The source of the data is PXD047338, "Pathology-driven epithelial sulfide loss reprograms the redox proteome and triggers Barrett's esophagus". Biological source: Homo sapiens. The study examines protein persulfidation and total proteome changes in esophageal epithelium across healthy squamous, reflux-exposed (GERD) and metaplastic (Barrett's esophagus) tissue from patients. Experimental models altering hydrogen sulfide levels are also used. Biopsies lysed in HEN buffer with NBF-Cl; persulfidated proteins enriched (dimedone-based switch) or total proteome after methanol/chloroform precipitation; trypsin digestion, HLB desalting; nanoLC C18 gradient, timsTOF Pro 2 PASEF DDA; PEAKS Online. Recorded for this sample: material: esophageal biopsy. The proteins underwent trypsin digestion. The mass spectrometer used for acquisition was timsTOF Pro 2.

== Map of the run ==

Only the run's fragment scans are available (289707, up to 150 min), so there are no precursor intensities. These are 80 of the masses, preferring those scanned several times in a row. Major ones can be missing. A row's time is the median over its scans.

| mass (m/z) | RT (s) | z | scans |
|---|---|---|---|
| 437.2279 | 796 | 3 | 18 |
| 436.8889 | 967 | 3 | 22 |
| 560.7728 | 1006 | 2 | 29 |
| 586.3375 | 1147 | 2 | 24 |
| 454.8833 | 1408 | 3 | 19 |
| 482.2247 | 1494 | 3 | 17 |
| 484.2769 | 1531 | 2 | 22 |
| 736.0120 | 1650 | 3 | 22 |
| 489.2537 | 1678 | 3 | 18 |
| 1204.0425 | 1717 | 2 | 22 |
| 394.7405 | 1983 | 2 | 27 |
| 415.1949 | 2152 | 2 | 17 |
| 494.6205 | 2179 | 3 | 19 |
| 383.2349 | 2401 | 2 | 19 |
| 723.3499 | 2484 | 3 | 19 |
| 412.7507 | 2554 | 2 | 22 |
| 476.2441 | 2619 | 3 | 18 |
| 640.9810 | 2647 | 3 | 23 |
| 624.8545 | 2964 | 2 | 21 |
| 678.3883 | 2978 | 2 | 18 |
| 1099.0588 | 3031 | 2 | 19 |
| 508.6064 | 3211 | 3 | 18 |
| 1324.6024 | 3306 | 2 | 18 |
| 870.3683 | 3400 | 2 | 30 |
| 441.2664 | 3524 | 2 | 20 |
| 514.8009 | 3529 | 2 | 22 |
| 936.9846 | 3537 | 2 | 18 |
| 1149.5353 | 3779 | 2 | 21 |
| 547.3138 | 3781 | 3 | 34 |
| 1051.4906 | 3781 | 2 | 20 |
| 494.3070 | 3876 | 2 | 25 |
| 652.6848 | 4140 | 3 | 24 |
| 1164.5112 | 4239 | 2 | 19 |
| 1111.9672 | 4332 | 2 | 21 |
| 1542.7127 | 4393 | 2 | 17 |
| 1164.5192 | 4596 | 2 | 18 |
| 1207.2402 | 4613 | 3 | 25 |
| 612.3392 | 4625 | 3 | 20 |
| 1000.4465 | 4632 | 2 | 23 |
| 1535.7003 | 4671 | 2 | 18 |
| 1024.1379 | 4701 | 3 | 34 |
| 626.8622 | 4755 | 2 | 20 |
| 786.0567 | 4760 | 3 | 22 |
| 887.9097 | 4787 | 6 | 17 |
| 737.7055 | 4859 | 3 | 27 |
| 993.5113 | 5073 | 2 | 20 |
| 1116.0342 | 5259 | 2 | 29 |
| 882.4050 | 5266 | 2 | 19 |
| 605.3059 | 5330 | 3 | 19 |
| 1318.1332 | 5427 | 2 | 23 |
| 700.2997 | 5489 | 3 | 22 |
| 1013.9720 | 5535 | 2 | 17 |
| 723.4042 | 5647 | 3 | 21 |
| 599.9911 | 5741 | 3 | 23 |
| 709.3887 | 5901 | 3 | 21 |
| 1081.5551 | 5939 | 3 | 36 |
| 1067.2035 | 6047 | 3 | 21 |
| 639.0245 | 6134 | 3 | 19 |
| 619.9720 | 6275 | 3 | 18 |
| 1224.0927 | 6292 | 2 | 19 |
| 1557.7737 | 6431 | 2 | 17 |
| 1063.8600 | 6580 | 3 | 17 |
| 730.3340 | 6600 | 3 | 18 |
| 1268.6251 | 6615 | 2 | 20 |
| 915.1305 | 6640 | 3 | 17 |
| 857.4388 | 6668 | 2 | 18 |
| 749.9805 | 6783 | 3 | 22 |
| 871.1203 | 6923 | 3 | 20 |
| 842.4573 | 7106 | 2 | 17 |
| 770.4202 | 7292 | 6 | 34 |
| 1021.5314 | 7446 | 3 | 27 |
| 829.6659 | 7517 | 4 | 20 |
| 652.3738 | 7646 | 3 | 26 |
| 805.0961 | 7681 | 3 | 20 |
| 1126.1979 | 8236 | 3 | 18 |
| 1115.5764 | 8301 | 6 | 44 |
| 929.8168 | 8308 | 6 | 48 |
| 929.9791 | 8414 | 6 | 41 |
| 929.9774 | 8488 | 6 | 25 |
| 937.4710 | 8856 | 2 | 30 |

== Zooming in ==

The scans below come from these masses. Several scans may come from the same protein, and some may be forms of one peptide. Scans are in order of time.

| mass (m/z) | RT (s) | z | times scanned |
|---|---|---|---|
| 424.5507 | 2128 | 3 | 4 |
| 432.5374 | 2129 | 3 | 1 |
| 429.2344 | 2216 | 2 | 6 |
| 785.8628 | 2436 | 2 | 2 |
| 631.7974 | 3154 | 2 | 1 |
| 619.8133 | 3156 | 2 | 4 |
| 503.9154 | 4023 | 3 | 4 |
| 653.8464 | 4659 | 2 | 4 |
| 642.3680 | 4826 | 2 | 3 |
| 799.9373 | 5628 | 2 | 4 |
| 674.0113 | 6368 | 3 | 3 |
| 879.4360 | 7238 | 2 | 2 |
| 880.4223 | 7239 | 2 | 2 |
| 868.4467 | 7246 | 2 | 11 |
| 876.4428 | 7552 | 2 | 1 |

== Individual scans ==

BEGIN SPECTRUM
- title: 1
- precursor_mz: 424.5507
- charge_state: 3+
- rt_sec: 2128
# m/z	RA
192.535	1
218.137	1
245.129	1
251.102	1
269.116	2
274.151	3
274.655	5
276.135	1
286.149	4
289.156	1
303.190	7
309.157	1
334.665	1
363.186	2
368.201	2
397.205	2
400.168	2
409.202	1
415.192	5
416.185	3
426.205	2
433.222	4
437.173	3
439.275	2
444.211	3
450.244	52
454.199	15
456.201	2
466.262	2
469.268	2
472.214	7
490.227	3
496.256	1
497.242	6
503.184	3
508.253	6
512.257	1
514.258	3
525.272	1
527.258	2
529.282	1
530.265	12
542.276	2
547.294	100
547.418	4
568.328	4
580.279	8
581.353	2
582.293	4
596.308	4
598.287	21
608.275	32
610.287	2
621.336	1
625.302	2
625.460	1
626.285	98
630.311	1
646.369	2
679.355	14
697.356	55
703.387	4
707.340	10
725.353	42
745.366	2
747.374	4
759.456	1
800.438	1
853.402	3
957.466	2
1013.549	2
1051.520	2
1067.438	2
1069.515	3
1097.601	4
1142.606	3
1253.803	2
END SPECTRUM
Proposed sequence: EERGPGVPFQR 0.99
Source protein: Galectin-7 (LGALS7, P47929)
Annotated peaks: 245.129 -> internal-PF, 274.151 -> y4^2, 276.135 -> b5-18^2, 286.149 -> y2-17, 363.186 -> b7^2, 368.201 -> internal-RGPG, 415.192 -> b3, 433.222 -> y3-17, 450.244 -> y3, 454.199 -> b4-18, 472.214 -> b4, 529.282 -> y4-18, 530.265 -> y4-17, 547.294 -> y4, 608.275 -> b6-18, 626.285 -> b6, 646.369 -> y5, 697.356 -> a7, 703.387 -> y6, 707.340 -> b7-18, 725.353 -> b7, 800.438 -> y7, 1013.549 -> y9, 1142.606 -> y10

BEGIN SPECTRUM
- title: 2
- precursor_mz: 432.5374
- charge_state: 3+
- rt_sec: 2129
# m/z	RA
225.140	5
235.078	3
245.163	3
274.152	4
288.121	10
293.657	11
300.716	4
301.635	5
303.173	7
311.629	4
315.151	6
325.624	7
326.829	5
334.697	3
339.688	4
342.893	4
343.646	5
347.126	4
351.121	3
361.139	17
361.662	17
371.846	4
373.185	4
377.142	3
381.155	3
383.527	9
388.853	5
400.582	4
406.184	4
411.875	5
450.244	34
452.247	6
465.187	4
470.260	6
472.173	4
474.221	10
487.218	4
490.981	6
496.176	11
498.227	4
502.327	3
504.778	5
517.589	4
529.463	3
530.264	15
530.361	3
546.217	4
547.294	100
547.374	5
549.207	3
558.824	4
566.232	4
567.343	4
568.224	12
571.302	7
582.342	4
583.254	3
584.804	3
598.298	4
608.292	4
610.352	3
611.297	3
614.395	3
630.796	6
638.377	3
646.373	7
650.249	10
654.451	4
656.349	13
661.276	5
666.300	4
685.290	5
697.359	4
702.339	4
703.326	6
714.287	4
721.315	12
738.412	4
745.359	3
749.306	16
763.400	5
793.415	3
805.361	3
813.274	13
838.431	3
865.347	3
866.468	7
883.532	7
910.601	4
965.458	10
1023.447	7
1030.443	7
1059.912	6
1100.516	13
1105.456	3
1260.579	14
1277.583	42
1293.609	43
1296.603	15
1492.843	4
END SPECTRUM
Against scan 1, this peptide measures about 23.96 Da heavier. Shared peaks include scan 1's y3, y4, y4^2 and y5. Moved by the same mass: that scan's b4 to 496.176, b6 to 650.249, b7 to 749.306.
Proposed sequence: EERGPGVPFQR + an aluminium ion in place of three protons (+23.958 Da) (site open) 0.90
Source protein: Galectin-7 (LGALS7, P47929)
Annotated peaks: 274.152 -> y4^2, 303.173 -> y2, 325.624 -> b6^2, 373.185 -> internal-PFQ, 450.244 -> y3, 496.176 -> b4, 530.264 -> y4-17, 547.294 -> y4, 646.373 -> y5, 650.249 -> b6, 721.315 -> a7, 749.306 -> b7

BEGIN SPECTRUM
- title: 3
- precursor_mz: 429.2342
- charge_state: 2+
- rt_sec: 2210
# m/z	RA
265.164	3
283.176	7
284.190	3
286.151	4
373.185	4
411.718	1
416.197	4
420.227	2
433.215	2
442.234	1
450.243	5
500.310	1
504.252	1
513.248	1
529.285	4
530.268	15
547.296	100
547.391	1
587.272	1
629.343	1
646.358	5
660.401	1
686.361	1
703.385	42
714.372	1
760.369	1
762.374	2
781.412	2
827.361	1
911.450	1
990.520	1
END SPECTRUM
Relative to scan 1, this peptide measures about 414.18 Da lighter. The peaks in common include that scan's y3, y4, y5 and y6.
Proposed sequence: GPGVPFQR 0.99
Source protein: Galectin-7 (LGALS7, P47929)
Annotated peaks: 286.151 -> y2-17, 373.185 -> internal-PFQ, 420.227 -> precursor-18^2, 433.215 -> y3-17, 450.243 -> y3, 529.285 -> y4-18, 530.268 -> y4-17, 547.296 -> y4, 629.343 -> y5-17, 646.358 -> y5, 686.361 -> y6-17, 703.385 -> y6

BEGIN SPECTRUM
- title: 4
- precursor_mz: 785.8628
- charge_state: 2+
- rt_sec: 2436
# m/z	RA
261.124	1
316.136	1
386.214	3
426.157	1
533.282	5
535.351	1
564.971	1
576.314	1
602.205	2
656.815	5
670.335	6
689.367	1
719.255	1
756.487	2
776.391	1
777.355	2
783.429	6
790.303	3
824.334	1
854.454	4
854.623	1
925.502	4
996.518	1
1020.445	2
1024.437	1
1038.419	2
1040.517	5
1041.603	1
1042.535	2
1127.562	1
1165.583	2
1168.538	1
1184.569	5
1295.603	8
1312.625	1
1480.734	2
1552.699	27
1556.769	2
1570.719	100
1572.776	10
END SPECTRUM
Proposed sequence: EEQGSDAALHFNPR 0.99
Source protein: Galectin-7 (LGALS7, P47929)
Annotated peaks: 386.214 -> y3, 426.157 -> b4-18, 533.282 -> y4, 656.815 -> y12^2, 670.335 -> y5, 777.355 -> precursor-17^2, 783.429 -> y6, 854.454 -> y7, 925.502 -> y8, 1020.445 -> b10-18, 1040.517 -> y9, 1127.562 -> y10, 1184.569 -> y11, 1295.603 -> y12-17, 1312.625 -> y12, 1570.719 -> precursor

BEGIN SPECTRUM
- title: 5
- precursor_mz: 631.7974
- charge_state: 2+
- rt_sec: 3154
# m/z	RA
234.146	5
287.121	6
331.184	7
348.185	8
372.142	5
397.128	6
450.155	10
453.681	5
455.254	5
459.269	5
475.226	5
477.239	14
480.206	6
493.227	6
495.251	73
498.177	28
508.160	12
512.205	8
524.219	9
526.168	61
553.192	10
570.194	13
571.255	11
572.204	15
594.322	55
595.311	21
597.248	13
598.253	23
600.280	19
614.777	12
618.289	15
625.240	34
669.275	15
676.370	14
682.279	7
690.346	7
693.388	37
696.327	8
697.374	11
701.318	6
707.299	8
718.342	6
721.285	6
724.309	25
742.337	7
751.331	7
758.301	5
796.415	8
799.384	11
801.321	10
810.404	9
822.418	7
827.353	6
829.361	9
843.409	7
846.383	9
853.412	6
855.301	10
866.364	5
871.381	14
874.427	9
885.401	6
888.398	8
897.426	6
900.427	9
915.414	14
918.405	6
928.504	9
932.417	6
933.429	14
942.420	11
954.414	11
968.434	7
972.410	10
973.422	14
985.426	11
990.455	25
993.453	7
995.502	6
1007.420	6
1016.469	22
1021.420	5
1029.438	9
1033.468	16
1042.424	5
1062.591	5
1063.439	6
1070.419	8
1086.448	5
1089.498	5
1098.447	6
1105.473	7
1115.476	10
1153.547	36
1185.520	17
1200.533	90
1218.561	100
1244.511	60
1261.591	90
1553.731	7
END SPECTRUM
Proposed sequence: LDTSEVVFNSK + an aluminium ion in place of three protons (+23.958 Da) (site open) 0.90
Source protein: Galectin-7 (LGALS7, P47929)
Annotated peaks: 234.146 -> y2, 348.185 -> y3, 477.239 -> y4-18, 495.251 -> y4, 570.194 -> b5, 594.322 -> y5, 669.275 -> b6, 676.370 -> y6-17, 693.388 -> y6, 829.361 -> y7-17, 846.383 -> y7, 915.414 -> b8, 933.429 -> y8, 1016.469 -> y9-18, 1029.438 -> b9, 1098.447 -> b10-18

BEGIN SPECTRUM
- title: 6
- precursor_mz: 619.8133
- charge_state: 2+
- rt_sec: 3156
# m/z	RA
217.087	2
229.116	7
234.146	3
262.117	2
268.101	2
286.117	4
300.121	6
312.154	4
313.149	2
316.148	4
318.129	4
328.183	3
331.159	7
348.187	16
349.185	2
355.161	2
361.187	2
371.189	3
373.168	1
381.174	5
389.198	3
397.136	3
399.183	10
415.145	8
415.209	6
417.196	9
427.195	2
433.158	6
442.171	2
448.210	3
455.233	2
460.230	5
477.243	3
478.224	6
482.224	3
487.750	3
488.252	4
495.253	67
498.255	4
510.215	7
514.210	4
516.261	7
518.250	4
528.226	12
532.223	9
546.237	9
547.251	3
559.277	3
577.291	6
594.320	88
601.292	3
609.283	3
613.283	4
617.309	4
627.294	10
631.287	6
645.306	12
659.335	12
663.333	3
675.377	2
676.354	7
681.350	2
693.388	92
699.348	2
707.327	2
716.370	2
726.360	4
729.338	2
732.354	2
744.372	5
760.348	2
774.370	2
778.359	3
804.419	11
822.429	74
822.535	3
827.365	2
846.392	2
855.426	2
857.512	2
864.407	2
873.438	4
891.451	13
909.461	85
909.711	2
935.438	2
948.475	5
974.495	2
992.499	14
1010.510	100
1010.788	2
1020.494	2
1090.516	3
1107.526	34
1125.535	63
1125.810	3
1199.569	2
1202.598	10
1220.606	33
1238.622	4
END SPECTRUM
Compared with scan 5, this peptide measures about 23.97 Da lighter. Shared peaks include scan 5's y2, y3, y4, y5 and y6. Shifted by that mass: scan 5's b5 to 546.237, b6 to 645.306, y7 to 822.429, y8 to 909.461.
Proposed sequence: LDTSEVVFNSK 0.99
Source protein: Galectin-7 (LGALS7, P47929)
Annotated peaks: 229.116 -> b2, 234.146 -> y2, 262.117 -> internal-FN, 312.154 -> b3-18, 316.148 -> internal-SEV, 318.129 -> internal-TSE, 328.183 -> internal-EVV, 331.159 -> y3-17, 348.187 -> y3, 361.187 -> internal-VFN, 389.198 -> a4, 399.183 -> b4-18, 417.196 -> b4, 455.233 -> y8^2, 477.243 -> y4-18, 478.224 -> y4-17, 495.253 -> y4, 528.226 -> b5-18, 546.237 -> b5, 577.291 -> y5-17, 594.320 -> y5, 617.309 -> a6, 627.294 -> b6-18, 645.306 -> b6, 675.377 -> y6-18, 693.388 -> y6, 726.360 -> b7-18, 744.372 -> b7, 804.419 -> y7-18, 822.429 -> y7, 873.438 -> b8-18, 909.461 -> y8, 992.499 -> y9-18, 1010.510 -> y9, 1107.526 -> y10-18, 1125.535 -> y10, 1238.622 -> precursor

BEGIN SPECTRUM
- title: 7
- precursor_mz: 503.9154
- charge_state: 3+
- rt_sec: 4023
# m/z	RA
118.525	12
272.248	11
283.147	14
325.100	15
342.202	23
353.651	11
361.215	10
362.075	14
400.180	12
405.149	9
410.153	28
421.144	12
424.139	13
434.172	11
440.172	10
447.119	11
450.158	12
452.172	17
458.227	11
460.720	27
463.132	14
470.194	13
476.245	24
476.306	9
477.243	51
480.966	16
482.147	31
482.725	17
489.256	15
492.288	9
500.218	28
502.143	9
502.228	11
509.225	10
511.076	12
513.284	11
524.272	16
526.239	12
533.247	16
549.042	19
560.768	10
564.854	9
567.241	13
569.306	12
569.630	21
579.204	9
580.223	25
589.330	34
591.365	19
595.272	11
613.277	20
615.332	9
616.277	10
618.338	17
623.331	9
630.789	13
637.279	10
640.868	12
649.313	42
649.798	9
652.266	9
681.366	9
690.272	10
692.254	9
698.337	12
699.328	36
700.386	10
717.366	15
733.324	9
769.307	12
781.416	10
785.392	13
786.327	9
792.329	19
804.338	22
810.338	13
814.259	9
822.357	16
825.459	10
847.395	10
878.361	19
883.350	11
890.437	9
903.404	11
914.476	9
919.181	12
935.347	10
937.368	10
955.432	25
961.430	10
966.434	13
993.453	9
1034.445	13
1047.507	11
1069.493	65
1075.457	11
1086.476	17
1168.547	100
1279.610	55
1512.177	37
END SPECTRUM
Proposed sequence: LVEVGGDVQLDSVR and an aluminium ion in place of three protons (+23.958 Da), position not fixed by the fragments 0.90
Source protein: Galectin-7 (LGALS7, P47929)
Annotated peaks: 342.202 -> b3, 361.215 -> y3, 424.139 -> internal-GD[+23.9581]VQ, 458.227 -> y4-18, 476.245 -> y4, 526.239 -> y10-18^2, 589.330 -> y5, 649.313 -> y12^2, 903.404 -> b9-18, 955.432 -> y8, 1069.493 -> y10, 1168.547 -> y11, 1279.610 -> y12-18

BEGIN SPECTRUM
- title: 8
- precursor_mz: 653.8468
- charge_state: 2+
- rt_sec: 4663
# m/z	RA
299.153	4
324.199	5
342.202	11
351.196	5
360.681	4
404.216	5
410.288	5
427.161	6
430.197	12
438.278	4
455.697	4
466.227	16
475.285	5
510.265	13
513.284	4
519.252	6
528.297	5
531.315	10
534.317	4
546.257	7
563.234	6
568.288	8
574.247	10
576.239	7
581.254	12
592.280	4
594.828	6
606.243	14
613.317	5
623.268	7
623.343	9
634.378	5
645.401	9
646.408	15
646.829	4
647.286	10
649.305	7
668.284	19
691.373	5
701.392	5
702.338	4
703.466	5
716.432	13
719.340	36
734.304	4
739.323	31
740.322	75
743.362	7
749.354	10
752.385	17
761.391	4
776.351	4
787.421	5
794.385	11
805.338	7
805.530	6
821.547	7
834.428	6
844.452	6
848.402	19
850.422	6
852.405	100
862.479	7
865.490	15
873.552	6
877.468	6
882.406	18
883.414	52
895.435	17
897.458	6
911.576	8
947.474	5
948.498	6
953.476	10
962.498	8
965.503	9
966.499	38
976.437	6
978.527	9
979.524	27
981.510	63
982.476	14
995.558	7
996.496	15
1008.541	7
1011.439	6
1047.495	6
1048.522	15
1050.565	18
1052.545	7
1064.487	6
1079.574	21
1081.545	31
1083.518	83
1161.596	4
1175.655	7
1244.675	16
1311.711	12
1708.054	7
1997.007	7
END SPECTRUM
Proposed sequence: EVLIIASDDGFK 0.99
Source protein: Galectin-7 (LGALS7, P47929)
Annotated peaks: 342.202 -> b3, 466.227 -> y4, 581.254 -> y5, 668.284 -> y6, 739.323 -> y7, 852.405 -> y8, 947.474 -> y9-18

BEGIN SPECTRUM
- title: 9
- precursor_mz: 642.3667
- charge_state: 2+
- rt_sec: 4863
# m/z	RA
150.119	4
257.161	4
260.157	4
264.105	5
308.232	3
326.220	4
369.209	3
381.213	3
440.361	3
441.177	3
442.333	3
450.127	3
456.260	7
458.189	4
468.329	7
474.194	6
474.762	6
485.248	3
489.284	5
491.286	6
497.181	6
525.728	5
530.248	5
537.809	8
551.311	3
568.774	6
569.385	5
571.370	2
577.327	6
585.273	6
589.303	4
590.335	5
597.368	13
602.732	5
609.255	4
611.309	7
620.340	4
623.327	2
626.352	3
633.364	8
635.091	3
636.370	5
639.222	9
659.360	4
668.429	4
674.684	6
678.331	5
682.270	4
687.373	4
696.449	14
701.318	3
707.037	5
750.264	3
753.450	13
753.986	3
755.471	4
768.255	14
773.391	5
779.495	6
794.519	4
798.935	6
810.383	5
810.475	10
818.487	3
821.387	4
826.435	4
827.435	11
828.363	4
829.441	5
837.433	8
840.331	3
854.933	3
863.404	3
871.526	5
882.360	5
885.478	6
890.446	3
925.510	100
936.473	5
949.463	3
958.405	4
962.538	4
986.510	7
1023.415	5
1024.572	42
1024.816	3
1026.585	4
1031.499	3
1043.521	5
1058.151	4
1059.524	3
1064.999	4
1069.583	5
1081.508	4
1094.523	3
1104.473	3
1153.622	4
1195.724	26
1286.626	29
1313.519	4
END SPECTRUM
Proposed sequence: VRLVEVGGDVQL 0.98
Source protein: Galectin-7 (LGALS7, P47929)
Annotated peaks: 260.157 -> y2, 468.329 -> b4, 597.368 -> b5, 633.364 -> precursor-18^2, 687.373 -> y7, 696.449 -> b6, 753.450 -> b7, 810.475 -> b8, 925.510 -> b9, 1024.572 -> b10

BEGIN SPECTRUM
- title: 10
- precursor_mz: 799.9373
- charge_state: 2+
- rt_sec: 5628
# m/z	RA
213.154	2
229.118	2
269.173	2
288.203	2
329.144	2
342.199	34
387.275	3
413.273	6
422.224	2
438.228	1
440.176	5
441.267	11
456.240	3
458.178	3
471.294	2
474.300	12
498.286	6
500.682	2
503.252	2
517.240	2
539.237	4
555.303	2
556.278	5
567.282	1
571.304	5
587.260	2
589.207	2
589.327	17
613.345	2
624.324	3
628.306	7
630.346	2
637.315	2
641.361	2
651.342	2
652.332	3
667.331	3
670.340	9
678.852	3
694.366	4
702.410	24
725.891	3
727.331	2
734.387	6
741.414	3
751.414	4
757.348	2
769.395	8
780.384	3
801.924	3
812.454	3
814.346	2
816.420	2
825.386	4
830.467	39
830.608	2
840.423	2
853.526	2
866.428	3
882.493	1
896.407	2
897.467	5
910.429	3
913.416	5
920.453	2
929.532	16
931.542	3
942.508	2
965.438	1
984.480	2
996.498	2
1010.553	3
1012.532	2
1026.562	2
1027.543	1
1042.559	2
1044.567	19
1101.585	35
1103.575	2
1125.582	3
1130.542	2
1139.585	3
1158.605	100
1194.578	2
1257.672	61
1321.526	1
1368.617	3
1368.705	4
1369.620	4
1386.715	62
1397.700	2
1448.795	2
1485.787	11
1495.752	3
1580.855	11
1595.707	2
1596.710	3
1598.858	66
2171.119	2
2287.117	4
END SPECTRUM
Relative to scan 7, the neutral mass is about 89.14 Da heavier. Shared peaks include scan 7's b3. Shifted by that mass: that scan's y8 to 1044.567 (y9 here), y10 to 1158.605 (y11 here), y11 to 1257.672 (y12 here).
Proposed sequence: LVEVGGDVQLDSVRI 0.99
Source protein: Galectin-7 (LGALS7, P47929)
Annotated peaks: 229.118 -> internal-VE, 288.203 -> y2, 329.144 -> internal-VGGD, 342.199 -> b3, 387.275 -> y3, 413.273 -> a4, 441.267 -> b4, 456.240 -> internal-DVQL, 474.300 -> y4, 498.286 -> b5, 555.303 -> b6, 571.304 -> y11-17^2, 589.327 -> y5, 652.332 -> b7-18, 670.340 -> b7, 702.410 -> y6, 725.891 -> b14-17^2, 734.387 -> b14^2, 741.414 -> a8, 769.395 -> b8, 812.454 -> y7-18, 830.467 -> y7, 897.467 -> b9, 929.532 -> y8, 1010.553 -> b10, 1026.562 -> y9-18, 1027.543 -> y9-17, 1044.567 -> y9, 1101.585 -> y10, 1125.582 -> b11, 1158.605 -> y11, 1194.578 -> b12-18, 1257.672 -> y12, 1368.705 -> y13-18, 1386.715 -> y13, 1485.787 -> y14, 1598.858 -> precursor

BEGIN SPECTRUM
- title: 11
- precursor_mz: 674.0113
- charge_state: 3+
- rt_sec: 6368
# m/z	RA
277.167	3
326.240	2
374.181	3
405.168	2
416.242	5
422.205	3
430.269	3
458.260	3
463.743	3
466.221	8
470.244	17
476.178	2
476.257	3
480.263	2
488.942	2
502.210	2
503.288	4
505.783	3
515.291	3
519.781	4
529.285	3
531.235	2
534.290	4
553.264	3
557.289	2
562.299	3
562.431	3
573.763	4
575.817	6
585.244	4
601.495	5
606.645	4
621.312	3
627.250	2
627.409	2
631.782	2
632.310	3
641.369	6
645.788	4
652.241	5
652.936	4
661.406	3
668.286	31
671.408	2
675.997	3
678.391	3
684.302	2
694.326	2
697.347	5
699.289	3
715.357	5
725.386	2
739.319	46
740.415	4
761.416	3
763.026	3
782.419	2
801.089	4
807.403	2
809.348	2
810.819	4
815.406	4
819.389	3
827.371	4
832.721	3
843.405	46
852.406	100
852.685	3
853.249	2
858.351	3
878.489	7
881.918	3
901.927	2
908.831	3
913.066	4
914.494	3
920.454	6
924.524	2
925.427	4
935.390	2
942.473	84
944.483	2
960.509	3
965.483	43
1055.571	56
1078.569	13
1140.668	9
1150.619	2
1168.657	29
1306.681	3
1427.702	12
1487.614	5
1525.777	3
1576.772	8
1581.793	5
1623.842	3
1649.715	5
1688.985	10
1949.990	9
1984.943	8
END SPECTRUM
Relative to scan 8, the neutral mass is about 713.33 Da heavier. Shared peaks include scan 8's y4, y6, y7 and y8.
Proposed sequence: QRGQPFEVLIIASDDGFK 0.90
Source protein: Galectin-7 (LGALS7, P47929)
Annotated peaks: 326.240 -> internal-VLI, 422.205 -> b7^2, 466.221 -> y4, 470.244 -> b4, 575.817 -> b10-18^2, 641.369 -> b11^2, 668.286 -> y6, 697.347 -> b6-17, 739.319 -> y7, 815.406 -> a7, 843.405 -> b7, 852.406 -> y8, 942.473 -> b8, 965.483 -> y9, 1055.571 -> b9, 1078.569 -> y10, 1150.619 -> b10-18, 1168.657 -> b10, 1306.681 -> y12

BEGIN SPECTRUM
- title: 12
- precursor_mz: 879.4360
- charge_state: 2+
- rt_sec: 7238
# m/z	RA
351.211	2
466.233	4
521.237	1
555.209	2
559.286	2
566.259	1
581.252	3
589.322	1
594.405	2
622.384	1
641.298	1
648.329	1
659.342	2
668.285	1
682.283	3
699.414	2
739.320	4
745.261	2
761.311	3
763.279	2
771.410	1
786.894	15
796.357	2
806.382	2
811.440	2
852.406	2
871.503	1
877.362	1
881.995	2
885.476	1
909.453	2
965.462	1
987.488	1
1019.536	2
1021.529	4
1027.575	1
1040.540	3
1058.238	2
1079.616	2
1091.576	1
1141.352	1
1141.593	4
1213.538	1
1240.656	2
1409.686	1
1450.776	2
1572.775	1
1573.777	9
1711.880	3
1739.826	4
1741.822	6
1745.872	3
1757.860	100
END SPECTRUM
Proposed sequence: unidentified

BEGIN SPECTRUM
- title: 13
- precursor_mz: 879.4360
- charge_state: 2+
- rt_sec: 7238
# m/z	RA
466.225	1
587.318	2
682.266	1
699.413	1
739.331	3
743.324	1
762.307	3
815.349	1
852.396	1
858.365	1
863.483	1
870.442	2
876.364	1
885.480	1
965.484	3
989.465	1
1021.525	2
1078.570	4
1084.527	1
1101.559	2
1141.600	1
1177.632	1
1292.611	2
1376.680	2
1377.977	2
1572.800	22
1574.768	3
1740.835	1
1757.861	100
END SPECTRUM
Proposed sequence: GQPFEVLIIASDDGFK and a sodium ion in place of a proton (+21.982 Da), position not fixed by the fragments 0.40
Source protein: Galectin-7 (LGALS7, P47929), if the peptide is right
Annotated peaks: 466.225 -> y4, 739.331 -> y7, 852.396 -> y8, 870.442 -> precursor-18^2, 965.484 -> y9, 1078.570 -> y10, 1177.632 -> b11, 1572.800 -> y14, 1757.861 -> precursor

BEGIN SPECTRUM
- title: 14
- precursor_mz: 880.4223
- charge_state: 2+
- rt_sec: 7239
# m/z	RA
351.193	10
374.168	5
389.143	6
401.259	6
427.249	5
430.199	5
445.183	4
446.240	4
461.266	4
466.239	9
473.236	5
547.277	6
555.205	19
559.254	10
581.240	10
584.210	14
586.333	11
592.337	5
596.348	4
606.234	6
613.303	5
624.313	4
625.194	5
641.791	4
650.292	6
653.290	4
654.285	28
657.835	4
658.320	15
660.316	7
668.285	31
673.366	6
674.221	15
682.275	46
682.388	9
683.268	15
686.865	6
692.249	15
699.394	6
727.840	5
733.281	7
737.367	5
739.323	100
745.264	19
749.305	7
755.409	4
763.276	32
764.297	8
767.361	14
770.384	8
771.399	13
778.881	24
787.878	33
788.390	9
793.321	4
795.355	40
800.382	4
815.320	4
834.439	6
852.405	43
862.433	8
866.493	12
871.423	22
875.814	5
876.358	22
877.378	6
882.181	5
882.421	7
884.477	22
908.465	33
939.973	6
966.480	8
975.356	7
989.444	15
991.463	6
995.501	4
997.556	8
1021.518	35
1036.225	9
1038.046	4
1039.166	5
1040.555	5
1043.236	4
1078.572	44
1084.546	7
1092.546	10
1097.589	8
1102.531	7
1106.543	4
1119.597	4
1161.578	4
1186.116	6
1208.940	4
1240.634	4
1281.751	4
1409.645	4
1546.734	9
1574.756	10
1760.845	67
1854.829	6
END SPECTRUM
Proposed sequence: GQPFEVLIIASDDGFK, carrying an aluminium ion in place of three protons (+23.958 Da) at an undetermined site 0.90
Source protein: Galectin-7 (LGALS7, P47929)
Annotated peaks: 351.193 -> y3, 374.168 -> internal-PFE, 430.199 -> b4, 473.236 -> internal-PFEV, 559.254 -> b5, 658.320 -> b6, 674.221 -> y6-18, 692.249 -> y6, 745.264 -> y7-18, 763.276 -> y7, 771.399 -> b7, 778.881 -> y14-18^2, 787.878 -> y14^2, 871.423 -> precursor-18^2, 876.358 -> y8, 884.477 -> b8, 989.444 -> y9, 997.556 -> b9, 1102.531 -> y10, 1409.645 -> b13, 1574.756 -> y14

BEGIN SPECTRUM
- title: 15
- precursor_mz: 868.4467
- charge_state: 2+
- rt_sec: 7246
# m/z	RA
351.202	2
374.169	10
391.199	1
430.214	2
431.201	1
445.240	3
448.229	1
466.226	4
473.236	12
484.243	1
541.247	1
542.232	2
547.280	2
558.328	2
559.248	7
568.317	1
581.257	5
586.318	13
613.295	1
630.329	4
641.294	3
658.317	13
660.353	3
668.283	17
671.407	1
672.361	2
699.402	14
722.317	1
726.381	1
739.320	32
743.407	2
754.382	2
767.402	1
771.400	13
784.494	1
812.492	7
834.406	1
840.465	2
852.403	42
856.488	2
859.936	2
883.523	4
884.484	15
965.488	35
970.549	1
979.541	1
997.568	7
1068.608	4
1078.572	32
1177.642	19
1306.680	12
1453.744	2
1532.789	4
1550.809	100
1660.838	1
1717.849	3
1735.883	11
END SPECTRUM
Against scan 14, the neutral mass is about 23.95 Da lighter. Shared peaks include that scan's b5, b6, b7, b8, b9 and y3. Shifted by that mass: that scan's y6 to 668.283, y7 to 739.320, y8 to 852.403, y9 to 965.488, y10 to 1078.572.
Proposed sequence: GQPFEVLIIASDDGFK 0.99
Source protein: Galectin-7 (LGALS7, P47929)
Annotated peaks: 351.202 -> y3, 374.169 -> internal-PFE, 430.214 -> b4, 466.226 -> y4, 473.236 -> internal-PFEV, 541.247 -> b5-18, 542.232 -> b5-17, 559.248 -> b5, 581.257 -> y5, 586.318 -> internal-PFEVL, 641.294 -> b6-17, 658.317 -> b6, 668.283 -> y6, 699.402 -> internal-PFEVLI, 739.320 -> y7, 743.407 -> a7, 754.382 -> b7-17, 767.402 -> y14-17^2, 771.400 -> b7, 834.406 -> y8-18, 852.403 -> y8, 856.488 -> a8, 859.936 -> precursor-17^2, 884.484 -> b8, 965.488 -> y9, 997.568 -> b9, 1068.608 -> b10, 1078.572 -> y10, 1177.642 -> y11, 1306.680 -> y12, 1453.744 -> y13, 1532.789 -> y14-18, 1550.809 -> y14, 1660.838 -> y15-18, 1735.883 -> precursor

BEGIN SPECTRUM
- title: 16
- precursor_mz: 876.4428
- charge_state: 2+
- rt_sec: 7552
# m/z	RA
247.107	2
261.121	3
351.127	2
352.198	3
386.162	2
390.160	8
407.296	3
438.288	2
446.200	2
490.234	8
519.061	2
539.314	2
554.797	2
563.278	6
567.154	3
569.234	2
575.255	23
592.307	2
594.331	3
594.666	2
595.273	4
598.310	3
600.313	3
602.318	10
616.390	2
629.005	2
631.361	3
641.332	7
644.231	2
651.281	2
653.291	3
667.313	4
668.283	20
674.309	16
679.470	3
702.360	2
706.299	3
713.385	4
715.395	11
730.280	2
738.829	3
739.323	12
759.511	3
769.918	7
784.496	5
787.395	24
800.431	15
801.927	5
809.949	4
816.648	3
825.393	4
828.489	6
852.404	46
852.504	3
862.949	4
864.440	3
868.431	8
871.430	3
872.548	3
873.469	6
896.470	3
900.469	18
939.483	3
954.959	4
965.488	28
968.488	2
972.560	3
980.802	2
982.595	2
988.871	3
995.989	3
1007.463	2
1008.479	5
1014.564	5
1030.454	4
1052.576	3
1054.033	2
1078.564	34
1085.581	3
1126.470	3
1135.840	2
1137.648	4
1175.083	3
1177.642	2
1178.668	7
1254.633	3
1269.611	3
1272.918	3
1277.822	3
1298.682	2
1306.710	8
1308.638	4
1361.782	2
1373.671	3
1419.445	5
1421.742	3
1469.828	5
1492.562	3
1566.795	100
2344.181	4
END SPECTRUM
Against scan 15, the neutral mass is about 15.99 Da heavier. Recurring here: scan 15's y6, y7, y8, y9, y10 and y11. Shifted by that mass: scan 15's b4 to 446.200, b6 to 674.309, b7 to 787.395, b8 to 900.469, y14 to 1566.795.
Proposed sequence: GQP[+15.9949]FEVLIIASDDGFK 0.75
Source protein: Galectin-7 (LGALS7, P47929), if the peptide is right
Annotated peaks: 261.121 -> internal-P[+15.9949]F, 446.200 -> b4, 602.318 -> internal-P[+15.9949]FEVL, 668.283 -> y6, 674.309 -> b6, 715.395 -> internal-P[+15.9949]FEVLI, 739.323 -> y7, 787.395 -> b7, 852.404 -> y8, 900.469 -> b8, 965.488 -> y9, 1078.564 -> y10, 1177.642 -> y11, 1566.795 -> y14

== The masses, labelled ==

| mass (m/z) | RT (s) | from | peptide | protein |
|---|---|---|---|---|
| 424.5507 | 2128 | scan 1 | EERGPGVPFQR | LGALS7 |
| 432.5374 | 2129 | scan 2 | EERGPGVPFQR with an aluminium ion in place of three protons (+23.958 Da); the site is not settled | LGALS7 |
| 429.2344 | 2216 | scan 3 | GPGVPFQR | LGALS7 |
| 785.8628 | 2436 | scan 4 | EEQGSDAALHFNPR | LGALS7 |
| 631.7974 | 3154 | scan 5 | LDTSEVVFNSK with an aluminium ion in place of three protons (+23.958 Da) (unlocalised) | LGALS7 |
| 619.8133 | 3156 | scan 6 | LDTSEVVFNSK | LGALS7 |
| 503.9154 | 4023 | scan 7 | LVEVGGDVQLDSVR plus an aluminium ion in place of three protons (+23.958 Da), site not determined | LGALS7 |
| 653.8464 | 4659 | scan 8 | EVLIIASDDGFK | LGALS7 |
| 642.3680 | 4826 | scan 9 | VRLVEVGGDVQL | LGALS7 |
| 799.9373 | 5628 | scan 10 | LVEVGGDVQLDSVRI | LGALS7 |
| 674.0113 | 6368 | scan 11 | QRGQPFEVLIIASDDGFK | LGALS7 |
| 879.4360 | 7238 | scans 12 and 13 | GQPFEVLIIASDDGFK, carrying a sodium ion in place of a proton (+21.982 Da) at an undetermined site (only a guess) | LGALS7, if the peptide is right |
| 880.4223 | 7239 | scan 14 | GQPFEVLIIASDDGFK with an aluminium ion in place of three protons (+23.958 Da); the site is not settled | LGALS7 |
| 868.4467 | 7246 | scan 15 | GQPFEVLIIASDDGFK | LGALS7 |
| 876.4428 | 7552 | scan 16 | GQP[+15.9949]FEVLIIASDDGFK (uncertain) | LGALS7, if the peptide is right |

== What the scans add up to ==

- Scans 1, 2, 3, 4, 5, 6, 7, 8, 9, 10, 11, 14 and 15: 10 peptides of Galectin-7 (LGALS7, P47929). These scans cover residues 41-65, 73-99 and 119-135 of its 136 residues. Scans 13 and 16 may belong here too.